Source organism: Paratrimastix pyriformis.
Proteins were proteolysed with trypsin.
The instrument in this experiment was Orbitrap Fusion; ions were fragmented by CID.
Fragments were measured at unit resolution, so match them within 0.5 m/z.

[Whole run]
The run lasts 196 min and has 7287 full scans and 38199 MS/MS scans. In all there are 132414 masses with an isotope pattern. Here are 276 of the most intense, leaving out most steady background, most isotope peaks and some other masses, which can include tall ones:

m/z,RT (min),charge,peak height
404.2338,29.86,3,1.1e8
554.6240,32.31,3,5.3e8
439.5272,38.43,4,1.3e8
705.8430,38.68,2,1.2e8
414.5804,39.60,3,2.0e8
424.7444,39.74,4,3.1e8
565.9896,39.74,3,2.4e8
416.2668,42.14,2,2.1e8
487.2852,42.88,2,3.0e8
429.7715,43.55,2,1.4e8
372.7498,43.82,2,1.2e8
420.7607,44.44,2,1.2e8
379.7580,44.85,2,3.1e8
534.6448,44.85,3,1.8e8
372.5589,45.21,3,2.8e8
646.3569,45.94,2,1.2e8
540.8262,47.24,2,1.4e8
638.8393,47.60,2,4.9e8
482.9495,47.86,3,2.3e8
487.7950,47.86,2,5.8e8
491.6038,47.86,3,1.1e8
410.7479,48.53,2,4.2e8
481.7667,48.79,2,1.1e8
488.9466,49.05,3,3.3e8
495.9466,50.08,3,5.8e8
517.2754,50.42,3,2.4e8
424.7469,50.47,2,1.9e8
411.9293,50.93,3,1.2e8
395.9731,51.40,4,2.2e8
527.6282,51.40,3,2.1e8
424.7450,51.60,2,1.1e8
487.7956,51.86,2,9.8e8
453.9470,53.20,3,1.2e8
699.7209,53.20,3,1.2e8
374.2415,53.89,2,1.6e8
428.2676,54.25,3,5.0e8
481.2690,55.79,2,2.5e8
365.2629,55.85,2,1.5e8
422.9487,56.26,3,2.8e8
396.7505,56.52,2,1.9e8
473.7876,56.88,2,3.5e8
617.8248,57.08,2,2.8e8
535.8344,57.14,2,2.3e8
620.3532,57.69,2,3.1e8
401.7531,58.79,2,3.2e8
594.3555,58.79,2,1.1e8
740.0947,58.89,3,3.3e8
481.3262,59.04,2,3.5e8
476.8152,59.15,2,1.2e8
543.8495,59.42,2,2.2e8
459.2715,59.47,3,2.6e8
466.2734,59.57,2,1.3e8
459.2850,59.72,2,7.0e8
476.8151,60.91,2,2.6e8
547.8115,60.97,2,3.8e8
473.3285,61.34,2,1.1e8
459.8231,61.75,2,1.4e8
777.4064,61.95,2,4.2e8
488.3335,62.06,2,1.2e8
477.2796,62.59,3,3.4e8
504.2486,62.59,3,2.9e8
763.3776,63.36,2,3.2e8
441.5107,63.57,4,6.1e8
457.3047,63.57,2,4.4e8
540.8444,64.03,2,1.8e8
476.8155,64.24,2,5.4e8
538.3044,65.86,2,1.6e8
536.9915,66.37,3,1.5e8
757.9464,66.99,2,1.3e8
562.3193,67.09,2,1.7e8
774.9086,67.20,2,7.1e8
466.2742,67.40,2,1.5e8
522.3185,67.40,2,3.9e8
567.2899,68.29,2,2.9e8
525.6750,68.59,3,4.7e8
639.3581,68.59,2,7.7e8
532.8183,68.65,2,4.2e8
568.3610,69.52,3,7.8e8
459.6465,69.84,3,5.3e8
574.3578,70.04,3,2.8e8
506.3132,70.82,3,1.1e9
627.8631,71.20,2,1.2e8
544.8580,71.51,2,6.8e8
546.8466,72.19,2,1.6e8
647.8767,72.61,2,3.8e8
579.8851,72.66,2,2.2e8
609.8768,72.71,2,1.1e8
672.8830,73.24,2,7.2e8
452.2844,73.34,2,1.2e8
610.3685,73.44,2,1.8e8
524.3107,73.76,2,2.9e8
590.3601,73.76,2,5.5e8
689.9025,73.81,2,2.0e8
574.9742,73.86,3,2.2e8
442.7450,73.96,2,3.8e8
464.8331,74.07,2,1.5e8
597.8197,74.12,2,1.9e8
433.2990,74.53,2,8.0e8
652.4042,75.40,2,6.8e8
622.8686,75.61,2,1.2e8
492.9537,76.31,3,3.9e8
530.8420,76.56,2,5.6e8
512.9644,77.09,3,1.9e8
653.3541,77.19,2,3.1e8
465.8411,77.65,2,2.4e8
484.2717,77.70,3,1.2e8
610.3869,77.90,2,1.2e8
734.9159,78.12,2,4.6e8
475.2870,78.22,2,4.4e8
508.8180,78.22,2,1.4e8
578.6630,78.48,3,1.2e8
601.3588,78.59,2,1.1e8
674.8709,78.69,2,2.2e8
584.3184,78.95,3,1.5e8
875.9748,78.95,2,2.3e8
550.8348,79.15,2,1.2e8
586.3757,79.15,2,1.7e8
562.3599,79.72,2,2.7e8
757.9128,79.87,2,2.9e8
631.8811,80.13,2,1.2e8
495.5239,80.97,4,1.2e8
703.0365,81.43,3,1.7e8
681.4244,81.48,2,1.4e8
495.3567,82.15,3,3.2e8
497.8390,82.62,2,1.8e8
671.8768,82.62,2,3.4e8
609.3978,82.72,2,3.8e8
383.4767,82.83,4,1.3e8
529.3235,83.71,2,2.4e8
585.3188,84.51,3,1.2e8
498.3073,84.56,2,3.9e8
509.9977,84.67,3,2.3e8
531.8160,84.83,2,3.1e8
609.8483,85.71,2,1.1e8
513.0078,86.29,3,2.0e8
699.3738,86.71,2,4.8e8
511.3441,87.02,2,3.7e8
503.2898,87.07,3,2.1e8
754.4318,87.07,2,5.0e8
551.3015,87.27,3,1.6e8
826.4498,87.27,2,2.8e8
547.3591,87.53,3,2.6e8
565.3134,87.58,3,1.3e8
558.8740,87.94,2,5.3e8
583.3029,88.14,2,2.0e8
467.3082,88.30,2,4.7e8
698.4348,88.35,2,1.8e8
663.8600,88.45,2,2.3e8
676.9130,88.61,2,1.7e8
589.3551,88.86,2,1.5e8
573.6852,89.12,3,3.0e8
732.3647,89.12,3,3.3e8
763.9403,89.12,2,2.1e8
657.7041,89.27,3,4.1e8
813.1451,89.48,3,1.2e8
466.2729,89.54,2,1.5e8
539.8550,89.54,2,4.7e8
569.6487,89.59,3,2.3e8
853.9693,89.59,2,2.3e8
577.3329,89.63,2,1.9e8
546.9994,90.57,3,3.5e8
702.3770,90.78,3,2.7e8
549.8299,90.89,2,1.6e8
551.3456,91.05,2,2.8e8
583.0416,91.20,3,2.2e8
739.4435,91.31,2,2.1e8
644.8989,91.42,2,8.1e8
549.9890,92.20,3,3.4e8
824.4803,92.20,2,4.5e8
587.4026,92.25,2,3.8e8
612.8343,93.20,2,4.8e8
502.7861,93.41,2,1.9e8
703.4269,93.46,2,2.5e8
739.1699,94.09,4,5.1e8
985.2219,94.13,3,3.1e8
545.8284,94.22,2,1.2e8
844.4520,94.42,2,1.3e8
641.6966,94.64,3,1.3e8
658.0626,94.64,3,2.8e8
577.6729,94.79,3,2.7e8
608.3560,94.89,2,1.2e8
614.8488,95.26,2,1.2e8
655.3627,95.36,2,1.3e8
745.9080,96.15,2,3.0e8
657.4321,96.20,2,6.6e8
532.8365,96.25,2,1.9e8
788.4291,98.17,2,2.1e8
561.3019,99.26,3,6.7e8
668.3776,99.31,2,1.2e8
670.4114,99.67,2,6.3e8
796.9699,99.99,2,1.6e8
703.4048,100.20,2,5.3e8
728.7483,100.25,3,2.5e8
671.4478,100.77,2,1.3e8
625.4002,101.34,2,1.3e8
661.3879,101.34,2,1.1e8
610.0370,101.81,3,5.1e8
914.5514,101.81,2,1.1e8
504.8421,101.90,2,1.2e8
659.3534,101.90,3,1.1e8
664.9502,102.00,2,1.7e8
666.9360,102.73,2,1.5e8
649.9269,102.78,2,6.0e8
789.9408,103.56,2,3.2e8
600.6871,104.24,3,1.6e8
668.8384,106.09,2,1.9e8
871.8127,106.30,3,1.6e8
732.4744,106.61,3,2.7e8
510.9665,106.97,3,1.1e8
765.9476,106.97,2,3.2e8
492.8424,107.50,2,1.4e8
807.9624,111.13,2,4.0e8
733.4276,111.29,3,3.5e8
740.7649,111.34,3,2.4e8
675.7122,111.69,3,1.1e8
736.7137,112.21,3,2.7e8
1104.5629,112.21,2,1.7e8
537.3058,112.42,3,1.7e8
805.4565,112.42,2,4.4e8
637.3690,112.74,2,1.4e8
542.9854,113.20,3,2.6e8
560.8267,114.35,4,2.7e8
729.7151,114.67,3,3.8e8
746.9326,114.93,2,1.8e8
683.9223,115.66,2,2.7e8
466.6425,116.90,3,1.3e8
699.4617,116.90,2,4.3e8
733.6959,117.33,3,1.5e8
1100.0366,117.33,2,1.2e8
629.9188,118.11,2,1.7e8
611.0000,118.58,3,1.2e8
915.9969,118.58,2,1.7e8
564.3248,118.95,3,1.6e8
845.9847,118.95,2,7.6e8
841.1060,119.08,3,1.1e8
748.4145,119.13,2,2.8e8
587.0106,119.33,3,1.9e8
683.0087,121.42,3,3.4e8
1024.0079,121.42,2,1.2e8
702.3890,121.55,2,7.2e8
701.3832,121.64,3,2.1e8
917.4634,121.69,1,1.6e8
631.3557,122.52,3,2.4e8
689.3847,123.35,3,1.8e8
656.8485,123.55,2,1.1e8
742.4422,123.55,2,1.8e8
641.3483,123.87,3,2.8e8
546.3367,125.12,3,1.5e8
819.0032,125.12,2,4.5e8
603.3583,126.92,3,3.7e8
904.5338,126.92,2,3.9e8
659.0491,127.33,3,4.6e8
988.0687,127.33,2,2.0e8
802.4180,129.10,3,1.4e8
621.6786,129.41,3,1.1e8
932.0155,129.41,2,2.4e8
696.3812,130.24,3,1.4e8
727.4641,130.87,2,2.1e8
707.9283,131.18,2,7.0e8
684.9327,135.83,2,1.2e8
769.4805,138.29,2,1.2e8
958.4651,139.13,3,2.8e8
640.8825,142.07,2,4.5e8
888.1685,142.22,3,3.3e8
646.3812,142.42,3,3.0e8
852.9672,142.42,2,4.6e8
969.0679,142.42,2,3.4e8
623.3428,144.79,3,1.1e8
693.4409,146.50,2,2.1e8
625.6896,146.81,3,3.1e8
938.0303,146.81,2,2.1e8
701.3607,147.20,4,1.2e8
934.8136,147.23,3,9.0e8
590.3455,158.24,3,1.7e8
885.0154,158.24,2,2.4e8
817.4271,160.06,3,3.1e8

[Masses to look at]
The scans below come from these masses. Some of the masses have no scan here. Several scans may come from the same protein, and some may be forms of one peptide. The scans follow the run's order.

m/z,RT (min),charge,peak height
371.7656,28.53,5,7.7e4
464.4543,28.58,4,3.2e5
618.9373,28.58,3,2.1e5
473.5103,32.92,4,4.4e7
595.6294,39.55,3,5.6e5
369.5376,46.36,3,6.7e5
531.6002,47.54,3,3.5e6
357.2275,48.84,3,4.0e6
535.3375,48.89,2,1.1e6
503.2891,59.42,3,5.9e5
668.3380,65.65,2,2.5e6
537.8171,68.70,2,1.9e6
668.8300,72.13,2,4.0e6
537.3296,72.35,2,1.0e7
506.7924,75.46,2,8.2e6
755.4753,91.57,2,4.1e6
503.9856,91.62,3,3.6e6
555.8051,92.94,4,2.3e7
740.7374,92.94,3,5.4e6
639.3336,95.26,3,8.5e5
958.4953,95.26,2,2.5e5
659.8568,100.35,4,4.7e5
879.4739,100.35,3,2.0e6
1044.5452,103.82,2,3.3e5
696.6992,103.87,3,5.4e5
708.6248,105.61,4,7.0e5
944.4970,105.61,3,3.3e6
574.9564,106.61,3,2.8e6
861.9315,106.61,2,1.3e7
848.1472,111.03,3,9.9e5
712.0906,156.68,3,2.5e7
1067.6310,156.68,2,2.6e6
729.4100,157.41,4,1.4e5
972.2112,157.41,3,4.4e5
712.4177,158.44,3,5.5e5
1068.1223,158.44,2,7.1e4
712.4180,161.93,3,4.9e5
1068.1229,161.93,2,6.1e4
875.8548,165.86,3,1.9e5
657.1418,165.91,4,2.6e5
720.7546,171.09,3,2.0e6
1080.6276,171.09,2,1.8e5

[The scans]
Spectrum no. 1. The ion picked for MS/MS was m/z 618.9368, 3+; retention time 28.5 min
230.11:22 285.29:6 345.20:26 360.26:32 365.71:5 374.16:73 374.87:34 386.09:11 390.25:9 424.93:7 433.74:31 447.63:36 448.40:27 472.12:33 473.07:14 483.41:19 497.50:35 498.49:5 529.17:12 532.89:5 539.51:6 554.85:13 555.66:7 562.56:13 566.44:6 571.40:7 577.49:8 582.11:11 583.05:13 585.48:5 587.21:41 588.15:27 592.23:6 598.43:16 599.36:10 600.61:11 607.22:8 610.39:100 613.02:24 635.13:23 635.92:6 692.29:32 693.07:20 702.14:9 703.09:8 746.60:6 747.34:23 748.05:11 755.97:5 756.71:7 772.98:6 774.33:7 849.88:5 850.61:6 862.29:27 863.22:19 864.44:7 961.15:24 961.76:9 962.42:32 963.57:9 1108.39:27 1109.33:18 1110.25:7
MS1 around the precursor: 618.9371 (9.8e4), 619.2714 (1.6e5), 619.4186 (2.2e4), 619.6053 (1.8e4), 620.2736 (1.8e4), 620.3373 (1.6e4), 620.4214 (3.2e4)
Fragment ions:
472.12 → y3 +C(cam)HR
587.21 → y4 +D
702.14 → y5 +D
862.29 → y6 +C(cam)
1108.39 → y8 +FV
554.85 → y8^2+
755.97 → y11^2+ +QHH
345.20 → b1 +(tmt)-D
610.39 → b3 +QH
747.34 → b4 +H
374.16 → b4^2+
447.63 → b5^2+ +F
497.50 → b6^2+ +V
577.49 → b7^2+ +C(cam)
635.13 → b8^2+ +D
592.23 → b3-H2O
613.02 → precursor-H2O^3+
473.07 → y3 isotope
1109.33 → y8 isotope
Candidate: (tmt)-DQHHFVC(cam)DDC(cam)HR - 99%
Protein: Arsenite methyltransferase (PAPYR_6075, A0ABQ8UL97)

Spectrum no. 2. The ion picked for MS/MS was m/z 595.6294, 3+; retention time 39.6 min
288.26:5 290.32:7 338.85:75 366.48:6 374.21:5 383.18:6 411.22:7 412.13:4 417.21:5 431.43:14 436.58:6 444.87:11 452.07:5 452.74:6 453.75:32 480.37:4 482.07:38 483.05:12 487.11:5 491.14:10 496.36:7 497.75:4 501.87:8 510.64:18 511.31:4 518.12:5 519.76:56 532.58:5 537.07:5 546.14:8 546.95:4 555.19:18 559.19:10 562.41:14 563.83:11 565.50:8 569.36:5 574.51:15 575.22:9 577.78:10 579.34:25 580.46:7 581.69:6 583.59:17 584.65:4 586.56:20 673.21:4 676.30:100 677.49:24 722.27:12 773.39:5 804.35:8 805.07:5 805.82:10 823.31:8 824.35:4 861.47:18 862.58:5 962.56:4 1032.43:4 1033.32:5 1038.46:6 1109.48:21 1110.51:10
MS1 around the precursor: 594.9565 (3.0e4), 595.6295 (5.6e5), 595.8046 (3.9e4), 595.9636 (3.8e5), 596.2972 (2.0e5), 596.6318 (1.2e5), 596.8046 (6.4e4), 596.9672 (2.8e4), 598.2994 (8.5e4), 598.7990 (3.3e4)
Fragment ions:
383.18 → y3 +AHR
579.34 → y5 +PV
676.30 → y6 +P
338.85 → y6^2+
374.21 → y7^2+ +A
804.35 → y8 +G
861.47 → y9 +G
431.43 → y9^2+
962.56 → y10 +T
722.27 → b4
823.31 → b5 +T
1038.46 → b8 +TGG
519.76 → b8^2+
1109.48 → b9 +A
555.19 → b9^2+
805.82 → b14^2+
510.64 → b8-H2O^2+
482.07 → y10^2+ or y4
491.14 → b2 or b7^2+
580.46 → y5 isotope
677.49 → y6 isotope
824.35 → b5 isotope
862.58 → y9 isotope
1110.51 → b9 isotope
Candidate: (tmt)-TC(cam)AC(cam)TTGGAPPVAHR - 99%
Protein: Arsenite methyltransferase (PAPYR_6075, A0ABQ8UL97)

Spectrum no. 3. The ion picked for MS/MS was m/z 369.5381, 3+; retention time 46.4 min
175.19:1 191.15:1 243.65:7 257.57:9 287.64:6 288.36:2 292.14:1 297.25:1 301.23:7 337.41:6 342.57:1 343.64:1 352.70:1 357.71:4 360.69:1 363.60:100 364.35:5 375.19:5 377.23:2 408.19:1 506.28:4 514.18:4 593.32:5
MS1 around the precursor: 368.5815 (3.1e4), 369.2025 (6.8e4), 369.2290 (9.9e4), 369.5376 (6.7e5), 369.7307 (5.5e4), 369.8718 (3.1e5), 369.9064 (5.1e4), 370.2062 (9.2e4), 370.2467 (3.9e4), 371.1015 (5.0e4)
Fragment ions:
375.19 → y3 +TVR
506.28 → y4 +M
593.32 → y5 +S
377.23 → b1 +(tmt)-F
514.18 → b2 +H
257.57 → b2^2+
301.23 → b3^2+ +S
363.60 → precursor-H2O^3+
Candidate: (tmt)-FHSMTVR - 98%
Protein: Arsenite methyltransferase (PAPYR_6075, A0ABQ8UL97)

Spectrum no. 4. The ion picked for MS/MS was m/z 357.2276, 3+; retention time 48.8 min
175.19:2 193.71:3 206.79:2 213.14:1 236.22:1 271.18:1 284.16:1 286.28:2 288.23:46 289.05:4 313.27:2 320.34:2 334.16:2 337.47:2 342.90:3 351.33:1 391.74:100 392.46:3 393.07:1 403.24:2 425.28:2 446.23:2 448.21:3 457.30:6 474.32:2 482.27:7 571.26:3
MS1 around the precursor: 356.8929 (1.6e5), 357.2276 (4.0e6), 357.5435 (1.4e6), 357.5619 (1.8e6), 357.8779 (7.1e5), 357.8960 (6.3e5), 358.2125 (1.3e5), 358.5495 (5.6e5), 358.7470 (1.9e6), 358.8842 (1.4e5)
Fragment ions:
175.19 → y1 +R
288.23 → y2 +L
403.24 → y3 +D
474.32 → y4 +A
571.26 → y5 +P
286.28 → y5^2+
342.90 → y6^2+ +I
193.71 → b1^2+ +(tmt)-R
391.74 → b5^2+
448.21 → b6^2+ +L
457.30 → y4-NH3
482.27 → b2-NH3
Candidate: (tmt)-RIPADLR - 99%
Protein: Arsenite methyltransferase (PAPYR_6075, A0ABQ8UL97)

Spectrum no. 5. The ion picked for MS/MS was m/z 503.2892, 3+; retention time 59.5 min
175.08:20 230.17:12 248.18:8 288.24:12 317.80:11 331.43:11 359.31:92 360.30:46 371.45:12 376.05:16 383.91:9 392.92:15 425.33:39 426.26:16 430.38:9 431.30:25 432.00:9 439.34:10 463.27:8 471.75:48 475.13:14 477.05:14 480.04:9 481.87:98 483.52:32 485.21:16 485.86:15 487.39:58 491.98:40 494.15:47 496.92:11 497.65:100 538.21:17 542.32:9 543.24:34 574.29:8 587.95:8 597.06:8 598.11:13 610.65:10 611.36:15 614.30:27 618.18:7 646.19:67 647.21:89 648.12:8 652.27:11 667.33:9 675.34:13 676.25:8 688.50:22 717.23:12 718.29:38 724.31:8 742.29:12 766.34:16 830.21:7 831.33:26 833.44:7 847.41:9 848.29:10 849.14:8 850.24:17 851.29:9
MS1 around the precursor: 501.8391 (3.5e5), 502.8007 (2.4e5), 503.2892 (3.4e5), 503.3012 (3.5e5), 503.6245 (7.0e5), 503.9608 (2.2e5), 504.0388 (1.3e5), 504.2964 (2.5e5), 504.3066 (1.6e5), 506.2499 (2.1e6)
Fragment ions:
175.08 → y1 +R
288.24 → y2 +L
425.33 → y3 +H
538.21 → y4 +I
652.27 → y5 +N
766.34 → y6 +N
483.52 → y8^2+ +AQ
543.24 → b3 +(tmt)-ELA
614.30 → b4 +A
742.29 → b5 +Q
485.86 → b7^2+ +NN
542.32 → b8^2+ +I
667.33 → b10^2+ +HL
724.31 → b5-H2O
383.91 → y6^2+ or y10^3+
Candidate: (tmt)-ELAAQNNIHLR - 99%
Protein: Molybdenum cofactor sulfurase (PAPYR_1951, A0ABQ8USH1)

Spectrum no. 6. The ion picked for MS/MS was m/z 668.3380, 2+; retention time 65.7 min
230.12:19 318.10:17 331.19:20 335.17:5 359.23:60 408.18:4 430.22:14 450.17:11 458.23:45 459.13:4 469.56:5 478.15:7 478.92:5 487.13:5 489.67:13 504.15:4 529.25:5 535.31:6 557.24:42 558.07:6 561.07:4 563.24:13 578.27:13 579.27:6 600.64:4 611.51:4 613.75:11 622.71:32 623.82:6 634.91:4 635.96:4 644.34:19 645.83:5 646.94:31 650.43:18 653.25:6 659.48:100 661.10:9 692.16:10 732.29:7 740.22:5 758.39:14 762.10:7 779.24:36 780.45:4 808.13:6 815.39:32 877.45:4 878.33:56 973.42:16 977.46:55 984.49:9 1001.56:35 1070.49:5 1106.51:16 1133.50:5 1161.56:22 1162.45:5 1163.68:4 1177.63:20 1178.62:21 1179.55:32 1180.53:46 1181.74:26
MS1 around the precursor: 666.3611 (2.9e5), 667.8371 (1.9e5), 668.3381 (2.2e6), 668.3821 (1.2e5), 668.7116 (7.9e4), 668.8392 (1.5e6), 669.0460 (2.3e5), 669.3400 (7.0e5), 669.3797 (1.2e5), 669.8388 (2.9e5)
Fragment ions:
335.17 → y2 +C(cam)R
578.27 → y4 +GW
692.16 → y5 +N
779.24 → y6 +S
878.33 → y7 +V
977.46 → y8 +V
489.67 → y8^2+
359.23 → b1 +(tmt)-E
458.23 → b2 +V
557.24 → b3 +V
644.34 → b4 +S
758.39 → b5 +N
815.39 → b6 +G
1001.56 → b7 +W
1161.56 → b8 +C(cam)
318.10 → y2-NH3
504.15 → y3-NH3
984.49 → b7-NH3
331.19 → a1
430.22 → a2
529.25 → a3
1133.50 → a8
659.48 → precursor-H2O^2+
459.13 → b2 isotope
558.07 → b3 isotope
579.27 → y4 isotope
1162.45 → b8 isotope
Candidate: (tmt)-EVVSNGWC(cam)R - 99%
Protein: Arsenite methyltransferase (PAPYR_6075, A0ABQ8UL97)

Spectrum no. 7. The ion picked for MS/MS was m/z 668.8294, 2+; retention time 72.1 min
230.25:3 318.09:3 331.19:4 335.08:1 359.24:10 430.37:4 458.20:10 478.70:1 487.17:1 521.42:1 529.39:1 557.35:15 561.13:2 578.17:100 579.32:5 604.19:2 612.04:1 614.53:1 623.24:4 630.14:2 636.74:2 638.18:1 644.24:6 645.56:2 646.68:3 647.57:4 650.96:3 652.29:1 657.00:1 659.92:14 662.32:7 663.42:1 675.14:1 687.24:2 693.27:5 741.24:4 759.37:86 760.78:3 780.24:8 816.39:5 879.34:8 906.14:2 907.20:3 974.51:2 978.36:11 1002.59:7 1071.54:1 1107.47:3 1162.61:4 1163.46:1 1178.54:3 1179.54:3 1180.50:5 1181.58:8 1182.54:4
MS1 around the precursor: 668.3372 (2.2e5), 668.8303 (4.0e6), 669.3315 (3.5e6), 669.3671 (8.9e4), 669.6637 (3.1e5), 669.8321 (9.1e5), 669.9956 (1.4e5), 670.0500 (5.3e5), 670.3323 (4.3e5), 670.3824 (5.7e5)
Against scan 6, this peptide measures about 0.98 Da heavier. The peaks in common include scan 6's b1, b2, b3, b4, y2 and y4.
Fragment ions:
335.08 → y2 +C(cam)R
578.17 → y4 +GW
693.27 → y5 +N(deam)
780.24 → y6 +S
879.34 → y7 +V
978.36 → y8 +V
359.24 → b1 +(tmt)-E
458.20 → b2 +V
557.35 → b3 +V
644.24 → b4 +S
759.37 → b5 +N(deam)
816.39 → b6 +G
1002.59 → b7 +W
1162.61 → b8 +C(cam)
318.09 → y2-NH3
331.19 → a1
430.37 → a2
659.92 → precursor-H2O^2+
579.32 → y4 isotope
1163.46 → b8 isotope
Candidate: (tmt)-EVVSN(deam)GWC(cam)R - 99%
Protein: Arsenite methyltransferase (PAPYR_6075, A0ABQ8UL97)

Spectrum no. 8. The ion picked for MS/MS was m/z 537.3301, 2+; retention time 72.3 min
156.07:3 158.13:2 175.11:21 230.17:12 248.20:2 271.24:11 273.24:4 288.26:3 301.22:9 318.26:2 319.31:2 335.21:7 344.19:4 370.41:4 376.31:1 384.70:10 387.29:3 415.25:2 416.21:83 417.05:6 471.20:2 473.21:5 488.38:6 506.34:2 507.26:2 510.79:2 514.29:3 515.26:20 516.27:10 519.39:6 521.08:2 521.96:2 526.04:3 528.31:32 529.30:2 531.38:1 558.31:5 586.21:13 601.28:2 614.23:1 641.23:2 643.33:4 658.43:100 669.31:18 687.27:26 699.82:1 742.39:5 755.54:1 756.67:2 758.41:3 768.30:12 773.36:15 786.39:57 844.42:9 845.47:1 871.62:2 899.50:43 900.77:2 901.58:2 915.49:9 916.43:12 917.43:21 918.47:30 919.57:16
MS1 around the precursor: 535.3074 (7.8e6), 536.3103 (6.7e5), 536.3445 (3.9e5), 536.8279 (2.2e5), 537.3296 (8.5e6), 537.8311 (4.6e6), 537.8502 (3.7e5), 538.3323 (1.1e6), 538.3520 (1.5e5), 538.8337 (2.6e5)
Fragment ions:
175.11 → y1 +R
288.26 → y2 +I
488.38 → y4 +TV
658.43 → y6 +GI
773.36 → y7 +D
301.22 → b1 +(tmt)-A
416.21 → b2 +D
473.21 → b3 +G
586.21 → b4 +I
687.27 → b5 +T
786.39 → b6 +V
899.50 → b7 +I
471.20 → y4-NH3
669.31 → b5-H2O
273.24 → a1
558.31 → a4
758.41 → a6
528.31 → precursor-H2O^2+
417.05 → b2 isotope
Candidate: (tmt)-ADGITVIR - 99%
Protein: Arsenite methyltransferase (PAPYR_6075, A0ABQ8UL97)

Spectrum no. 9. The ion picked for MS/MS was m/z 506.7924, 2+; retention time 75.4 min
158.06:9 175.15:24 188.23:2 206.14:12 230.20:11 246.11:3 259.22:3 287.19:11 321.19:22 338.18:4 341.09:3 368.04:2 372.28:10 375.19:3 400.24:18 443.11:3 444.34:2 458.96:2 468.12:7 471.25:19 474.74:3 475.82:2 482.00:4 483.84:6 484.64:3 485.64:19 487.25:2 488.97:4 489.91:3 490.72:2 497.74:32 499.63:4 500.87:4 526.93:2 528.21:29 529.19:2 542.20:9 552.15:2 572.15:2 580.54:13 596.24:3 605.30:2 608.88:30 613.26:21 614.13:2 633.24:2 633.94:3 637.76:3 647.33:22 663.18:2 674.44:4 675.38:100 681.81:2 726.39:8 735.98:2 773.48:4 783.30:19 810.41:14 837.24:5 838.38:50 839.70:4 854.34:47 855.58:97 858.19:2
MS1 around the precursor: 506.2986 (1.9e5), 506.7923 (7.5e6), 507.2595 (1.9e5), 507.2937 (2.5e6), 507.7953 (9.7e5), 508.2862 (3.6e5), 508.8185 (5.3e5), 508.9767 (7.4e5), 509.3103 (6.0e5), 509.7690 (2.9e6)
Fragment ions:
175.15 → y1 +R
338.18 → y2 +Y
542.20 → y4 +GF
613.26 → y5 +A
726.39 → y6 +I
287.19 → b1 +(tmt)-G
400.24 → b2 +I
471.25 → b3 +A
528.21 → b4 +G
675.38 → b5 +F
838.38 → b6 +Y
158.06 → y1-NH3
321.19 → y2-NH3
596.24 → y5-NH3
259.22 → a1
372.28 → a2
647.33 → a5
810.41 → a6
497.74 → precursor-H2O^2+
529.19 → b4 isotope
614.13 → y5 isotope
Candidate: (tmt)-GIAGFYR - 99%
Protein: Membrane carrier 2 (PAPYR_3574, M4QUY4)

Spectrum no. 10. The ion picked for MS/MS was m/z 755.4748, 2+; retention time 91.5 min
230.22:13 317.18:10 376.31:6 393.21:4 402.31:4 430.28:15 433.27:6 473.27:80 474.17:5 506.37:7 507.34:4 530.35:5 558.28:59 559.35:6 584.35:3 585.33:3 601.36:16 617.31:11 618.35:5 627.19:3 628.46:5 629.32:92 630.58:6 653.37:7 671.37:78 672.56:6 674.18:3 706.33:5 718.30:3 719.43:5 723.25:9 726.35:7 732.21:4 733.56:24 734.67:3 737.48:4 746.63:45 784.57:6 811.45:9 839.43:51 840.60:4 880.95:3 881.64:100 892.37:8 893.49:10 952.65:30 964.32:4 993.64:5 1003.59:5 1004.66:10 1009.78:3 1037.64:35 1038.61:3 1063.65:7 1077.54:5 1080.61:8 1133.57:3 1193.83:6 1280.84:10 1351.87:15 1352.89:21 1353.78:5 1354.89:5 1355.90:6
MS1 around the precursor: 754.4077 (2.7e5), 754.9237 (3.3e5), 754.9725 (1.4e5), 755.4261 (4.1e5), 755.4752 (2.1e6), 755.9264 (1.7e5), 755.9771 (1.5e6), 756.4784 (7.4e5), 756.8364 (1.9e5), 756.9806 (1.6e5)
Fragment ions:
376.31 → y1 +K(tmt)
473.27 → y2 +P
671.37 → y4 +PT
784.57 → y5 +L
881.64 → y6 +P
952.65 → y7 +A
1080.61 → y8 +Q
1193.83 → y9 +L
317.18 → b1 +(tmt)-S
430.28 → b2 +L
558.28 → b3 +Q
629.32 → b4 +A
726.35 → b5 +P
839.43 → b6 +L
1037.64 → b8 +PT
653.37 → y4-H2O
1063.65 → y8-NH3
402.31 → a2
530.35 → a3
601.36 → a4
811.45 → a6
746.63 → precursor-H2O^2+
474.17 → y2 isotope
559.35 → b3 isotope
672.56 → y4 isotope
840.60 → b6 isotope
1038.61 → b8 isotope
Candidate: (tmt)-SLQAPLPTPK(tmt) - 99%
Protein: Membrane carrier 2 (PAPYR_3574, M4QUY4)

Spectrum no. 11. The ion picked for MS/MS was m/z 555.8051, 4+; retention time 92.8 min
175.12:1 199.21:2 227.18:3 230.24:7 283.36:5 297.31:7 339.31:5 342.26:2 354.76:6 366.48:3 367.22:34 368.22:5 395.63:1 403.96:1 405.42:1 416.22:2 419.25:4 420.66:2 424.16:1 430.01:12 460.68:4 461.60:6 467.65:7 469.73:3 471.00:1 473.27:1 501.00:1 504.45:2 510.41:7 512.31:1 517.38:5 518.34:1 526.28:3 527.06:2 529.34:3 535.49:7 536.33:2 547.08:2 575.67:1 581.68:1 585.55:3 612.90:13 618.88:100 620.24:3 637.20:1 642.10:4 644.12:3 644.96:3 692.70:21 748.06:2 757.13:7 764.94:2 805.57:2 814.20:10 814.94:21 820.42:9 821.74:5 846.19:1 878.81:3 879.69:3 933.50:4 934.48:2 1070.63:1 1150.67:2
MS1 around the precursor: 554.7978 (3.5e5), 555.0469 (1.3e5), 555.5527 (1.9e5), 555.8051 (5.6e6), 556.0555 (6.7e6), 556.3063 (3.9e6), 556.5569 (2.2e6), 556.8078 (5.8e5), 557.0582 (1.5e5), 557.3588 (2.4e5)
Fragment ions:
416.22 → y3 +QLR
529.34 → y4 +I
820.42 → y6 +QY
933.50 → y7 +L
1070.63 → y8 +H
585.55 → y9^2+ +V
642.10 → y10^2+ +L
692.70 → y11^2+ +T
757.13 → y12^2+ +E
814.94 → y13^2+ +D
618.88 → y15^3+ +PE
367.22 → b1 +(tmt)-H
297.31 → b3^2+ +PE
354.76 → b4^2+ +D
419.25 → b5^2+ +E
469.73 → b6^2+ +T
526.28 → b7^2+ +L
430.01 → b9^3+ +VH
612.90 → y15-H2O^3+
339.31 → a1
368.22 → b1 isotope
934.48 → y7 isotope
Candidate: (tmt)-HPEDETLVHLQYIQLR - 99%
Protein: FERM domain-containing protein (PAPYR_3103, A0ABQ8UT07)

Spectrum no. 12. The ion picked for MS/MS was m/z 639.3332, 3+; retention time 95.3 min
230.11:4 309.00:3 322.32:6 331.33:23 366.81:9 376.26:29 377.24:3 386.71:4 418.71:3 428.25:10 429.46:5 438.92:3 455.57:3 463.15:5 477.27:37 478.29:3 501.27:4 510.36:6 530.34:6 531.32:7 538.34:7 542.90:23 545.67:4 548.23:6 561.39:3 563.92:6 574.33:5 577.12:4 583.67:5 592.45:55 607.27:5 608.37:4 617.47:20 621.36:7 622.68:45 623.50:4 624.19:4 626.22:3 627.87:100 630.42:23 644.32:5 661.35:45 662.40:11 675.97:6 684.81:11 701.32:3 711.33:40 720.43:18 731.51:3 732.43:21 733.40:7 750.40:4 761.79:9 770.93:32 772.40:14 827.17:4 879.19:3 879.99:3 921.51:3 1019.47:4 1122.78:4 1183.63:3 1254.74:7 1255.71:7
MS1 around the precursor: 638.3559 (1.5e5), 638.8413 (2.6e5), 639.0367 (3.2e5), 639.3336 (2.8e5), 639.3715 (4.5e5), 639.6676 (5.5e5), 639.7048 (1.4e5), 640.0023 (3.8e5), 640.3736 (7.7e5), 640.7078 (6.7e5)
Fragment ions:
376.26 → y1 +K(tmt)
477.27 → y2 +T
548.23 → y3 +A
750.40 → y5 +DS
644.32 → b4
772.40 → b5 +Q
1019.47 → b7 +SC(cam)
510.36 → b7^2+
720.43 → b11^2+
770.93 → b12^2+ +T
530.34 → y3-H2O
617.47 → y4-H2O
732.43 → y5-H2O
627.87 → y9-H2O^2+
711.33 → b11-H2O^2+
761.79 → b12-H2O^2+
377.24 → y1 isotope
478.29 → y2 isotope
Candidate: (tmt)-DSVLQSC(cam)FDSATK(tmt) - 99%
Protein: AMP deaminase (PAPYR_3742, A0ABQ8UNI2)

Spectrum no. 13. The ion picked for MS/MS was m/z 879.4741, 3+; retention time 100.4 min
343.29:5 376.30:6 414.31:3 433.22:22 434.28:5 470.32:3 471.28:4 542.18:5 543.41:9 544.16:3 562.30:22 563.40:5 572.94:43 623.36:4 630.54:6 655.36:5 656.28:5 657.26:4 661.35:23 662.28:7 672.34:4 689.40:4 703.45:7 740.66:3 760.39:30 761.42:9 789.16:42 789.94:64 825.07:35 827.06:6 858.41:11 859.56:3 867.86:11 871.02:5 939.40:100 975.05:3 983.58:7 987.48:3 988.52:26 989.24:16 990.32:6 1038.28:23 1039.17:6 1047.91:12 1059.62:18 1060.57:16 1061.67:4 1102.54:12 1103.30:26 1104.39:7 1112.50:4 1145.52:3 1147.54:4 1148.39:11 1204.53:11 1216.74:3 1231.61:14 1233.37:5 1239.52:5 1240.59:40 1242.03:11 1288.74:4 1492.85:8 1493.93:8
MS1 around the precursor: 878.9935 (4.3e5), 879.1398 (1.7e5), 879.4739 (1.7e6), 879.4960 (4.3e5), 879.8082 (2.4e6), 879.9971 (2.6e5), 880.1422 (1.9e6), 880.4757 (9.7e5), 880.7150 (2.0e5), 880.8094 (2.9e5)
Fragment ions:
376.30 → y1 +K(tmt)
433.22 → y2 +G
562.30 → y3 +E
661.35 → y4 +V
760.39 → y5 +V
988.52 → y7 +LD
1059.62 → y8 +A
1231.61 → y10 +GD
1047.91 → y15^2+
1147.54 → y17^2+ +AE
343.29 → b1 +(tmt)-L
414.31 → b2 +A
543.41 → b3 +E
672.34 → b4 +E
572.94 → b6^2+ +K(tmt)D
623.36 → b7^2+ +T
703.45 → b8^2+ +C(cam)
789.16 → b10^2+ +GD
825.07 → b11^2+ +A
939.40 → b13^2+ +LD
1038.28 → b15^2+ +VV
1102.54 → b16^2+ +E
858.41 → y6-NH3
434.28 → y2 isotope
563.40 → y3 isotope
662.28 → y4 isotope
761.42 → y5 isotope
859.56 → y6-NH3 isotope
Candidate: (tmt)-LAEEK(tmt)DTC(cam)GDALDVVEGK(tmt) - 99%
Protein: Molybdenum cofactor sulfurase (PAPYR_1951, A0ABQ8USH1)

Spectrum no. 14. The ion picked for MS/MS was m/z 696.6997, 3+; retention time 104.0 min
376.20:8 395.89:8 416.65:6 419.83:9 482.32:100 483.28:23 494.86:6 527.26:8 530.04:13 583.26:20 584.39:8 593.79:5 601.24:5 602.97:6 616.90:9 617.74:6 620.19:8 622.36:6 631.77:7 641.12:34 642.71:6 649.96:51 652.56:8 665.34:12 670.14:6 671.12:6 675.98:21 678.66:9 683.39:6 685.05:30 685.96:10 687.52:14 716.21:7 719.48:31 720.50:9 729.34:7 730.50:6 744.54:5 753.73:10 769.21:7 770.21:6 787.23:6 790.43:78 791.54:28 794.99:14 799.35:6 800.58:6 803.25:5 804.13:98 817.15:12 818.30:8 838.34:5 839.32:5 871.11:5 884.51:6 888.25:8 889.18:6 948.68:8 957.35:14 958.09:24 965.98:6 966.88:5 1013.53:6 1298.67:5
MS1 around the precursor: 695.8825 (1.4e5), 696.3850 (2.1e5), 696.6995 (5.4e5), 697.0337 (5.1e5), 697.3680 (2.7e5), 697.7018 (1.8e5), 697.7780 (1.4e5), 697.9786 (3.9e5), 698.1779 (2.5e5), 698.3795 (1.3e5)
Fragment ions:
482.32 → y4
583.26 → y5 +T
884.51 → y8 +DGE
1013.53 → y9 +E
601.24 → y11^2+ +TS
1298.67 → y12 +P
649.96 → y12^2+
685.05 → y13^2+ +A
719.48 → b5
790.43 → b6 +A
602.97 → b10^2+
753.73 → b13^2+ +DGE
804.13 → b14^2+ +T
957.35 → b17^2+ +PPI
794.99 → b14-H2O^2+
483.28 → y4 isotope
584.39 → y5 isotope
720.50 → b5 isotope
791.54 → b6 isotope
Candidate: (tmt)-GVFSVAPTSEDGETPPIR - 99%
Protein: AMP deaminase (PAPYR_3742, A0ABQ8UNI2)

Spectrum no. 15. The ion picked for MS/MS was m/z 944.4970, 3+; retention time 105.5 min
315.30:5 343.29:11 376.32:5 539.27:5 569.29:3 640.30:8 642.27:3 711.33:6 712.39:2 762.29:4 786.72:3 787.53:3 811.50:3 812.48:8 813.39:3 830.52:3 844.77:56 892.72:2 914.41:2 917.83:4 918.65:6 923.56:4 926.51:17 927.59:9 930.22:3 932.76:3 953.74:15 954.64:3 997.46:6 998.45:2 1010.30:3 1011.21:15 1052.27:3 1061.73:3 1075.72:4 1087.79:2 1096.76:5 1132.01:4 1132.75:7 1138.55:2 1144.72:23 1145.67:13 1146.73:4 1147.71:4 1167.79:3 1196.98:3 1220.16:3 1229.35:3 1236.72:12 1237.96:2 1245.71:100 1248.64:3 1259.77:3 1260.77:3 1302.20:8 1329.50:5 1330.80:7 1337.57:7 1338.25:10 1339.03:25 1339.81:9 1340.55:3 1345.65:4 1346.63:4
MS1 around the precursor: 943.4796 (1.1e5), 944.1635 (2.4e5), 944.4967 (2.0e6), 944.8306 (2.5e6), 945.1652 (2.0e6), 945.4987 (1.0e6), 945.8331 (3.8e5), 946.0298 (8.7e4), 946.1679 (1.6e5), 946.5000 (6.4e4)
Fragment ions:
376.32 → y1 +K(tmt)
539.27 → y2 +Y
640.30 → y3 +T
711.33 → y4 +A
812.48 → y5 +T
997.46 → y7 +GQ
1144.72 → y8 +F
1259.77 → y9 +D
953.74 → y12^2+ +K(tmt)C(cam)E
1011.21 → y13^2+ +D
1075.72 → y14^2+ +E
343.29 → b1 +(tmt)-L
569.29 → b3 +PE
811.50 → b5 +IE
926.51 → b6 +D
844.77 → b10^2+
1096.76 → b15^2+
923.56 → y6-NH3
315.30 → a1
712.39 → y4 isotope
813.39 → y5 isotope
927.59 → b6 isotope
998.45 → y7 isotope
1145.67 → y8 isotope
1260.77 → y9 isotope
Candidate: (tmt)-LPEIEDK(tmt)C(cam)EDFGQTATYK(tmt) - 99%
Protein: Arsenite methyltransferase (PAPYR_6075, A0ABQ8UL97)

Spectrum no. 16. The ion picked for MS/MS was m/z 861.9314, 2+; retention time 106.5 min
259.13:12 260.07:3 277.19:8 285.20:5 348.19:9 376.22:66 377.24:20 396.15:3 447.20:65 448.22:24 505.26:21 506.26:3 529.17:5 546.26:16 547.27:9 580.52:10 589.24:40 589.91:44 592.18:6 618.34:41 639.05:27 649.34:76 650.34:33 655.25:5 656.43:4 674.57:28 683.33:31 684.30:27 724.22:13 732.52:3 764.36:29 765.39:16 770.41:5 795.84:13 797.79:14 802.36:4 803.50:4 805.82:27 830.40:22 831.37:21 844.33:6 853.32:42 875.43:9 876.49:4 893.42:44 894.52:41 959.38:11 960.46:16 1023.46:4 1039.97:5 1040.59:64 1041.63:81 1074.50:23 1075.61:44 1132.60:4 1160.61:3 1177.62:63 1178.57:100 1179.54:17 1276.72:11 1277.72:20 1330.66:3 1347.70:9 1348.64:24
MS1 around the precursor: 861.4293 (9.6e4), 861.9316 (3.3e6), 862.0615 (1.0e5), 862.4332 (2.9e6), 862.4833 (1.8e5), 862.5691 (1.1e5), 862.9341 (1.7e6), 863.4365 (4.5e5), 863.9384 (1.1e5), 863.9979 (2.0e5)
Fragment ions:
376.22 → y1 +K(tmt)
505.26 → y2 +E
649.34 → y4 +GS
764.36 → y5 +D
893.42 → y6 +E
1040.59 → y7 +F
1177.62 → y8 +H
589.24 → y8^2+
1276.72 → y9 +V
639.05 → y9^2+
1347.70 → y10 +A
277.19 → b2 +(ac)-SF
447.20 → b4 +VA
546.26 → b5 +V
683.33 → b6 +H
830.40 → b7 +F
959.38 → b8 +E
1074.50 → b9 +D
875.43 → y6-H2O
1023.46 → y7-NH3
1160.61 → y8-NH3
1330.66 → y10-NH3
259.13 → b2-H2O
348.19 → a3
655.25 → a6
802.36 → a7
674.57 → y10^2+ or b12^2+
853.32 → precursor-H2O^2+
377.24 → y1 isotope
448.22 → b4 isotope
506.26 → y2 isotope
650.34 → y4 isotope
765.39 → y5 isotope
Candidate: (ac)-SFVAVHFEDGSEK(tmt) - 99%
Protein: FERM domain-containing protein (PAPYR_3103, A0ABQ8UT07)

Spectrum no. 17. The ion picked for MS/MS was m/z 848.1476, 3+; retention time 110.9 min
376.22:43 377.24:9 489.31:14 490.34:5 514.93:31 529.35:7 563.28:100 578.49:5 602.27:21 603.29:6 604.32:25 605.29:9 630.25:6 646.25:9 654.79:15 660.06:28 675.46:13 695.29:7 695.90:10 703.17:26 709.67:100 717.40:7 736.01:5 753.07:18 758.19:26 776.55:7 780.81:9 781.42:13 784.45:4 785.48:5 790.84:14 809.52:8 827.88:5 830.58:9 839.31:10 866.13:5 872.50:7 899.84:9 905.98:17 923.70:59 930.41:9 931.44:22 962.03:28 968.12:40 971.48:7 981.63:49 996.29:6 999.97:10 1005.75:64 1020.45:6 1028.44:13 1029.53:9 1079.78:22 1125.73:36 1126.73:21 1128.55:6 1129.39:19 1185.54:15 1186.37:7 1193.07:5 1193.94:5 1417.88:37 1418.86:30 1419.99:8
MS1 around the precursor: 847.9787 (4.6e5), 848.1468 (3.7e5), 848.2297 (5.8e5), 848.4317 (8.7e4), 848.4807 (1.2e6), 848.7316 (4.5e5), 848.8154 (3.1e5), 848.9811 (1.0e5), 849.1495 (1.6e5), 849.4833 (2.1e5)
Fragment ions:
376.22 → y1 +K(tmt)
602.27 → y3 +PE
703.17 → y4 +T
931.44 → y6 +PM
1028.44 → y7 +P
1125.73 → y8 +P
563.28 → y8^2+
675.46 → b4
578.49 → b8^2+
660.06 → b9^2+ +Y
1417.88 → b10 +V
709.67 → b10^2+
962.03 → b15-H2O^2+
758.19 → b11^2+ or y11^2+
377.24 → y1 isotope
603.29 → y3 isotope
1029.53 → y7 isotope
1126.73 → y8 isotope
1418.86 → b10 isotope
Candidate: (tmt)-ANLFRPVQYVPPPMTPEK(tmt) - 99%
Protein: Molybdenum cofactor sulfurase (PAPYR_1951, A0ABQ8USH1)

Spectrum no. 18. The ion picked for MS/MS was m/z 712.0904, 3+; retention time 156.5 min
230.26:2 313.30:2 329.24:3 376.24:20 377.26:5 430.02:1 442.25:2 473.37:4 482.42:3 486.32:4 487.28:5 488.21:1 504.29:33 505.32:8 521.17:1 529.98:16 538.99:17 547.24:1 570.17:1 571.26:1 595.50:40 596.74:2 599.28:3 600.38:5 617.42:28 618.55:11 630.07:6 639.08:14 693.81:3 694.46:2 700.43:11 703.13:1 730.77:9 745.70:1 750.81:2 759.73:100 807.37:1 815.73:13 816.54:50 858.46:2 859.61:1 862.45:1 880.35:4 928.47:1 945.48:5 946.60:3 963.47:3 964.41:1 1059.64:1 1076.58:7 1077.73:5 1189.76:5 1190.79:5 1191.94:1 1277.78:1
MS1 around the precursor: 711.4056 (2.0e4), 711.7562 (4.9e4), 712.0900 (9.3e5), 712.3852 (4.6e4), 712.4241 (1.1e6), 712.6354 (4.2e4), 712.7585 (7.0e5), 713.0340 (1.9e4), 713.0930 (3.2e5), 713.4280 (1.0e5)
Fragment ions:
376.24 → y1 +K(tmt)
504.29 → y2 +Q
617.42 → y3 +I
377.26 → b1 +(tmt)-F
862.45 → b6
963.47 → b7 +T
482.42 → b7^2+
1076.58 → b8 +L
538.99 → b8^2+
1189.76 → b9 +I
595.50 → b9^2+
639.08 → b10^2+ +S
759.73 → b12^2+ +QL
815.73 → b13^2+ +I
486.32 → y2-H2O
487.28 → y2-NH3
630.07 → b10-H2O^2+
529.98 → y7^2+ or b8-H2O^2+
488.21 → y2-NH3 isotope
505.32 → y2 isotope
618.55 → y3 isotope
964.41 → b7 isotope
1077.73 → b8 isotope
Candidate: (tmt)-FAVAEDTLISQLIQK(tmt) - 99%
Protein: FERM domain-containing protein (PAPYR_3103, A0ABQ8UT07)

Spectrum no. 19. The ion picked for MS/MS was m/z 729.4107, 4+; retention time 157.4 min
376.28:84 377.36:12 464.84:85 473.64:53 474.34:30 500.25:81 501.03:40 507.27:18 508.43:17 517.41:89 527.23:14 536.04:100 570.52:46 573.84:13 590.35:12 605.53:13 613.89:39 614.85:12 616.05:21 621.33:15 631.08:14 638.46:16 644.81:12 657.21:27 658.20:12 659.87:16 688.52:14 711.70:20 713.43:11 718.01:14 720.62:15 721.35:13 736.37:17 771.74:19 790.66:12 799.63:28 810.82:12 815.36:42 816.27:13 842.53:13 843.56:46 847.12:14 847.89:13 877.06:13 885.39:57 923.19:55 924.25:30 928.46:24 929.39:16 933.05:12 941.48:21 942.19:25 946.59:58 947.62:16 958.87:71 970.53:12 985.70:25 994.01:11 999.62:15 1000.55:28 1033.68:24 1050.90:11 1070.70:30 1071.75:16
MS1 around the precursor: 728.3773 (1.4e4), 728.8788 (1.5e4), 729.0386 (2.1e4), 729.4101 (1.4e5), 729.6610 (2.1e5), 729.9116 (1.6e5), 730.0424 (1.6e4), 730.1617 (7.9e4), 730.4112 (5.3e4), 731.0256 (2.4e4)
Fragment ions:
376.28 → y1 +K(tmt)
507.27 → y2 +M
621.33 → y3 +N
736.37 → y4 +D
946.59 → y6 +PL
517.41 → y7^2+ +S
799.63 → y12^2+
923.19 → y14^2+ +C(cam)S
958.87 → y15^2+ +A
994.01 → y16^2+ +A
1050.90 → y17^2+ +L
570.52 → b3 +(tmt)-NII
815.36 → b6 +SSA
999.62 → b8 +LA
1070.70 → b9 +A
885.39 → b15^2+
941.48 → b16^2+ +I
928.46 → b7 or y6-H2O
1033.68 → y7 or b18^2+
377.36 → y1 isotope
816.27 → b6 isotope
947.62 → y6 isotope
1071.75 → b9 isotope
Candidate: (tmt)-NIISSALAAC(cam)SQPLIISPLDNMK(tmt) - 99%
Protein: Membrane carrier 2 (PAPYR_3574, M4QUY4)

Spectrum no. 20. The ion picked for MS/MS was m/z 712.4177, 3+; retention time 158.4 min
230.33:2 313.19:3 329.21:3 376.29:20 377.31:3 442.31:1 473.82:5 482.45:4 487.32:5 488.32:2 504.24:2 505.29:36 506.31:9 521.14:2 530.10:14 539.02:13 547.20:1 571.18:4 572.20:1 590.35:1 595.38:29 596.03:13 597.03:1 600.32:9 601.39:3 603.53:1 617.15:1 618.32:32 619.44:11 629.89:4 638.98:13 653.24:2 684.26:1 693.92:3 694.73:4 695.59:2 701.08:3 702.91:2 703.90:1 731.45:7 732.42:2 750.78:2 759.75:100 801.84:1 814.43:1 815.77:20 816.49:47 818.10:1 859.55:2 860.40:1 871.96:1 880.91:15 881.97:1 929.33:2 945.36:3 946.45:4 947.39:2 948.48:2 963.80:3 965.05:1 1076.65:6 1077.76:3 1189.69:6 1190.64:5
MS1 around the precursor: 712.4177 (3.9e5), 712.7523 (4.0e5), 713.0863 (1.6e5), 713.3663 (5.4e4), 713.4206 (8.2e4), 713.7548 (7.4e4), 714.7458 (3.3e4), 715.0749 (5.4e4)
Against scan 18, the neutral mass is about 0.98 Da heavier. The peaks in common include that scan's b7^2+, b8, b8^2+, b9, b9^2+, b10^2+, b13^2+ and y1.
Fragment ions:
376.29 → y1 +K(tmt)
505.29 → y2 +Q(deam)
731.45 → y4 +LI
946.45 → y6 +SQ
482.45 → b7^2+
1076.65 → b8 +L
539.02 → b8^2+
1189.69 → b9 +I
595.38 → b9^2+
638.98 → b10^2+ +S
702.91 → b11^2+ +Q
815.77 → b13^2+ +LI
880.91 → b14^2+ +Q(deam)
487.32 → y2-H2O
629.89 → b10-H2O^2+
693.92 → b11-H2O^2+
530.10 → y7^2+ or b8-H2O^2+
600.32 → b4-H2O or y3-H2O
618.32 → b4 or y3
759.75 → y11^2+ or b12^2+
506.31 → y2 isotope
732.42 → y4 isotope
947.39 → y6 isotope
1077.76 → b8 isotope
1190.64 → b9 isotope
Candidate: (tmt)-FAVAEDTLISQLIQ(deam)K(tmt) - 99%
Protein: FERM domain-containing protein (PAPYR_3103, A0ABQ8UT07)

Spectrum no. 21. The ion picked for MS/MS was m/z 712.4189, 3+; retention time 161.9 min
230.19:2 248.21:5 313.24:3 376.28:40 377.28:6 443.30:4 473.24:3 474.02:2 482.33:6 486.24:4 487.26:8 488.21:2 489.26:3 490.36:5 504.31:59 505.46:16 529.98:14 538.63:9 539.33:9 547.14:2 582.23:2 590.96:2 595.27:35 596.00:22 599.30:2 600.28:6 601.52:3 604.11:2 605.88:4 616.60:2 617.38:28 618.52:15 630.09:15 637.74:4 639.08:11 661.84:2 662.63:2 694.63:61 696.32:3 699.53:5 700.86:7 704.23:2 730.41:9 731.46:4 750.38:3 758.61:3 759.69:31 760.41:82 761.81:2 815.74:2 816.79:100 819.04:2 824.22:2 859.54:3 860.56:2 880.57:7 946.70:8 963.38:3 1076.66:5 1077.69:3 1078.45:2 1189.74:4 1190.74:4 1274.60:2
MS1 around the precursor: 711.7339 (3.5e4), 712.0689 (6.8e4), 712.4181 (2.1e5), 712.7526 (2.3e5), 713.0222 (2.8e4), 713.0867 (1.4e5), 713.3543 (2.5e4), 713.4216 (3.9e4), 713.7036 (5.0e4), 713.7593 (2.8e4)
Same precursor as scan 20, but 3 min later. A modification may sit on another residue here, which would move the fragments between the two sites. Recurring here: scan 20's b7^2+, b8, b8^2+, b9, b9^2+, b10^2+, y1 and y6.
Fragment ions:
376.28 → y1 +K(tmt)
504.31 → y2 +Q
617.38 → y3 +I
730.41 → y4 +L
859.54 → y5 +Q(deam)
946.70 → y6 +S
637.74 → y9^2+ +TLI
759.69 → y11^2+ +ED
963.38 → b7
482.33 → b7^2+
1076.66 → b8 +L
538.63 → b8^2+
1189.74 → b9 +I
595.27 → b9^2+
639.08 → b10^2+ +S
760.41 → b12^2+ +Q(deam)L
816.79 → b13^2+ +I
486.24 → y2-H2O
487.26 → y2-NH3
529.98 → b8-H2O^2+
630.09 → b10-H2O^2+
694.63 → b11-H2O^2+ or y10^2+
488.21 → y2-NH3 isotope
505.46 → y2 isotope
731.46 → y4 isotope
860.56 → y5 isotope
1077.69 → b8 isotope
1190.74 → b9 isotope
Candidate: (tmt)-FAVAEDTLISQ(deam)LIQK(tmt) - 95%
Protein: FERM domain-containing protein (PAPYR_3103, A0ABQ8UT07)

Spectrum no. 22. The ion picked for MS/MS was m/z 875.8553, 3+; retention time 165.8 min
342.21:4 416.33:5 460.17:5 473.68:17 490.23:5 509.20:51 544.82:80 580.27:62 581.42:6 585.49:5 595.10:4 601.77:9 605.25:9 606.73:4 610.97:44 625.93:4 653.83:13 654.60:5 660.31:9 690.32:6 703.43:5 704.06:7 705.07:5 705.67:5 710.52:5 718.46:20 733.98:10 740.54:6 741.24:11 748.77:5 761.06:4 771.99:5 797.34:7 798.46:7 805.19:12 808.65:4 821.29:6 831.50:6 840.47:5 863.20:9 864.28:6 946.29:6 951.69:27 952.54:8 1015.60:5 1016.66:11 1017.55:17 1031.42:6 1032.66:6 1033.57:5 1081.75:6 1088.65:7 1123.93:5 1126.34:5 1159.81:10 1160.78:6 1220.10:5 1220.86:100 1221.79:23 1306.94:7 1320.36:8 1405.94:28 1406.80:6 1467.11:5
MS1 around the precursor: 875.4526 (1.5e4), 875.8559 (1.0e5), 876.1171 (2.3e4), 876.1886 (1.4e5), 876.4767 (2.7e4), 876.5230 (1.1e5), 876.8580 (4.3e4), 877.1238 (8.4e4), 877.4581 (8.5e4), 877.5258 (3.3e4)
Fragment ions:
951.69 → y6
1123.93 → y8 +TA
1220.86 → y9 +P
610.97 → y9^2+
660.31 → y10^2+ +V
1467.11 → y11 +F
733.98 → y11^2+
805.19 → y13^2+ +AA
605.25 → b3 +(tmt)-YLV
718.46 → b4 +L
1017.55 → b7 +LDA
1088.65 → b8 +A
544.82 → b8^2+
1159.81 → b9 +A
1306.94 → b10 +F
653.83 → b10^2+
1405.94 → b11 +V
952.54 → y6 isotope
1160.78 → b9 isotope
1221.79 → y9 isotope
1406.80 → b11 isotope
Candidate: (tmt)-YLVLLDAAAFVPTAPLDLHK(tmt) - 99%
Protein: Molybdenum cofactor sulfurase (PAPYR_1951, A0ABQ8USH1)

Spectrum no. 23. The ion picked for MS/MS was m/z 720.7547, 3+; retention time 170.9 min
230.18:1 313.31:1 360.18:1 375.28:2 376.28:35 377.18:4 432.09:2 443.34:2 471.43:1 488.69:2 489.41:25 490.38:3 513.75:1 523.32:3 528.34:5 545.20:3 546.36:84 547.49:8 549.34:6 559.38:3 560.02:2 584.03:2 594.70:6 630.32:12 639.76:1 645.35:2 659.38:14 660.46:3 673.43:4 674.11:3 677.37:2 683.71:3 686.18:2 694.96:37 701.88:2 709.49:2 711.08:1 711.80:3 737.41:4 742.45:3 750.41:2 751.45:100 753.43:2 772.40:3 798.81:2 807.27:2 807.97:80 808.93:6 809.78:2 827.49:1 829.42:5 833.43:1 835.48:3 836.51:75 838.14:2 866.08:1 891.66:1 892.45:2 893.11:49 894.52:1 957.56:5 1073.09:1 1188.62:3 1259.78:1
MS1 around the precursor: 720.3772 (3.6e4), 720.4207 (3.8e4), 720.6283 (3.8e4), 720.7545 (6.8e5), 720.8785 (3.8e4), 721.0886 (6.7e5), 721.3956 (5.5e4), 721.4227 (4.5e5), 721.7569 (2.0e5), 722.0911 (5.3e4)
Fragment ions:
376.28 → y1 +K(tmt)
489.41 → y2 +L
546.36 → y3 +G
659.38 → y4 +L
772.40 → y5 +I
443.34 → b2 +(tmt)-NV
645.35 → b4 +TT
829.42 → b6 +AL
957.56 → b7 +Q
559.38 → b8^2+ +C(cam)
1188.62 → b9 +A
630.32 → b10^2+ +A
694.96 → b11^2+ +E
751.45 → b12^2+ +I
807.97 → b13^2+ +L
836.51 → b14^2+ +G
893.11 → b15^2+ +L
528.34 → y3-H2O
742.45 → b12-H2O^2+
377.18 → y1 isotope
490.38 → y2 isotope
547.49 → y3 isotope
660.46 → y4 isotope
Candidate: (tmt)-NVTTALQC(cam)AAEILGLK(tmt) - 99%
Protein: Arsenite methyltransferase (PAPYR_6075, A0ABQ8UL97)

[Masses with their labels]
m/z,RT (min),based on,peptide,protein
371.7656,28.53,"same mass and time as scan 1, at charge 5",(tmt)-DQHHFVC(cam)DDC(cam)HR,Arsenite methyltransferase (A0ABQ8UL97)
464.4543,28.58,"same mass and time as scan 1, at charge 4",(tmt)-DQHHFVC(cam)DDC(cam)HR,Arsenite methyltransferase (A0ABQ8UL97)
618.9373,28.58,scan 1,(tmt)-DQHHFVC(cam)DDC(cam)HR,Arsenite methyltransferase (A0ABQ8UL97)
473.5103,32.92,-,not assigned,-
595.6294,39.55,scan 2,(tmt)-TC(cam)AC(cam)TTGGAPPVAHR,Arsenite methyltransferase (A0ABQ8UL97)
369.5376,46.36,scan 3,(tmt)-FHSMTVR,Arsenite methyltransferase (A0ABQ8UL97)
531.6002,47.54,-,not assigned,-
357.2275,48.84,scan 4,(tmt)-RIPADLR,Arsenite methyltransferase (A0ABQ8UL97)
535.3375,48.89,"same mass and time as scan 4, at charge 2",(tmt)-RIPADLR,Arsenite methyltransferase (A0ABQ8UL97)
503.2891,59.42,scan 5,(tmt)-ELAAQNNIHLR,Molybdenum cofactor sulfurase (A0ABQ8USH1)
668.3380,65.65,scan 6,(tmt)-EVVSNGWC(cam)R,Arsenite methyltransferase (A0ABQ8UL97)
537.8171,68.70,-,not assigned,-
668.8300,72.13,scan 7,(tmt)-EVVSN(deam)GWC(cam)R,Arsenite methyltransferase (A0ABQ8UL97)
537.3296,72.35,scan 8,(tmt)-ADGITVIR,Arsenite methyltransferase (A0ABQ8UL97)
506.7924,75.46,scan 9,(tmt)-GIAGFYR,Membrane carrier 2 (M4QUY4)
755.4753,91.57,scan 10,(tmt)-SLQAPLPTPK(tmt),Membrane carrier 2 (M4QUY4)
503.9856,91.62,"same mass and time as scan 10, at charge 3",(tmt)-SLQAPLPTPK(tmt),Membrane carrier 2 (M4QUY4)
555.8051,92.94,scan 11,(tmt)-HPEDETLVHLQYIQLR,FERM domain-containing protein (A0ABQ8UT07)
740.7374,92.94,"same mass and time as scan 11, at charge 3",(tmt)-HPEDETLVHLQYIQLR,FERM domain-containing protein (A0ABQ8UT07)
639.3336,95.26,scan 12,(tmt)-DSVLQSC(cam)FDSATK(tmt),AMP deaminase (A0ABQ8UNI2)
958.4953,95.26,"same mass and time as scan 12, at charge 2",(tmt)-DSVLQSC(cam)FDSATK(tmt),AMP deaminase (A0ABQ8UNI2)
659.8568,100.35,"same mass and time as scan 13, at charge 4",(tmt)-LAEEK(tmt)DTC(cam)GDALDVVEGK(tmt),Molybdenum cofactor sulfurase (A0ABQ8USH1)
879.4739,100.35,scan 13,(tmt)-LAEEK(tmt)DTC(cam)GDALDVVEGK(tmt),Molybdenum cofactor sulfurase (A0ABQ8USH1)
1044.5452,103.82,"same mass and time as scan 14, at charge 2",(tmt)-GVFSVAPTSEDGETPPIR,AMP deaminase (A0ABQ8UNI2)
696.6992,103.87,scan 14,(tmt)-GVFSVAPTSEDGETPPIR,AMP deaminase (A0ABQ8UNI2)
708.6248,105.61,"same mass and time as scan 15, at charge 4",(tmt)-LPEIEDK(tmt)C(cam)EDFGQTATYK(tmt),Arsenite methyltransferase (A0ABQ8UL97)
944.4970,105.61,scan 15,(tmt)-LPEIEDK(tmt)C(cam)EDFGQTATYK(tmt),Arsenite methyltransferase (A0ABQ8UL97)
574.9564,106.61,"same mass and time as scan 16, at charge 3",(ac)-SFVAVHFEDGSEK(tmt),FERM domain-containing protein (A0ABQ8UT07)
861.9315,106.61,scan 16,(ac)-SFVAVHFEDGSEK(tmt),FERM domain-containing protein (A0ABQ8UT07)
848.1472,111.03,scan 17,(tmt)-ANLFRPVQYVPPPMTPEK(tmt),Molybdenum cofactor sulfurase (A0ABQ8USH1)
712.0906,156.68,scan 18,(tmt)-FAVAEDTLISQLIQK(tmt),FERM domain-containing protein (A0ABQ8UT07)
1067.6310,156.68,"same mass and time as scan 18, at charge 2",(tmt)-FAVAEDTLISQLIQK(tmt),FERM domain-containing protein (A0ABQ8UT07)
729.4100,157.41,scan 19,(tmt)-NIISSALAAC(cam)SQPLIISPLDNMK(tmt),Membrane carrier 2 (M4QUY4)
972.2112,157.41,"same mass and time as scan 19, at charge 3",(tmt)-NIISSALAAC(cam)SQPLIISPLDNMK(tmt),Membrane carrier 2 (M4QUY4)
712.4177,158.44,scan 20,(tmt)-FAVAEDTLISQLIQ(deam)K(tmt),FERM domain-containing protein (A0ABQ8UT07)
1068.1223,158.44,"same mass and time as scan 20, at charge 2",(tmt)-FAVAEDTLISQLIQ(deam)K(tmt),FERM domain-containing protein (A0ABQ8UT07)
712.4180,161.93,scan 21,(tmt)-FAVAEDTLISQ(deam)LIQK(tmt),FERM domain-containing protein (A0ABQ8UT07)
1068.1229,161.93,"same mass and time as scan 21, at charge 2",(tmt)-FAVAEDTLISQ(deam)LIQK(tmt),FERM domain-containing protein (A0ABQ8UT07)
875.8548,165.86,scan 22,(tmt)-YLVLLDAAAFVPTAPLDLHK(tmt),Molybdenum cofactor sulfurase (A0ABQ8USH1)
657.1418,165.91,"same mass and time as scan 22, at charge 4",(tmt)-YLVLLDAAAFVPTAPLDLHK(tmt),Molybdenum cofactor sulfurase (A0ABQ8USH1)
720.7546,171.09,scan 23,(tmt)-NVTTALQC(cam)AAEILGLK(tmt),Arsenite methyltransferase (A0ABQ8UL97)
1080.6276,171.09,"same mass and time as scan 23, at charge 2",(tmt)-NVTTALQC(cam)AAEILGLK(tmt),Arsenite methyltransferase (A0ABQ8UL97)

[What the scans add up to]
- Scans 1, 2, 3, 4, 6, 7, 8, 15 and 23: 8 peptides of Arsenite methyltransferase (PAPYR_6075, A0ABQ8UL97). These scans cover residues 30-44, 195-201, 256-262, 266-283, 473-501 and 641-656 of its 724 residues.
- Scans 5, 13, 17 and 22: 4 peptides of Molybdenum cofactor sulfurase (PAPYR_1951, A0ABQ8USH1). These scans cover residues 49-66, 330-349, 504-514 and 538-555 of its 598 residues.
- Scans 9, 10 and 19: 3 peptides of Membrane carrier 2 (PAPYR_3574, M4QUY4). These scans cover residues 110-132, 159-165 and 293-302 of its 349 residues.
- Scans 11, 16, 18, 20 and 21: 3 peptides of FERM domain-containing protein (PAPYR_3103, A0ABQ8UT07). These scans cover residues 2-14, 16-30 and 82-97 of its 352 residues.
- Scans 12 and 14: 2 peptides of AMP deaminase (PAPYR_3742, A0ABQ8UNI2). These scans cover residues 114-131 and 629-641 of its 737 residues.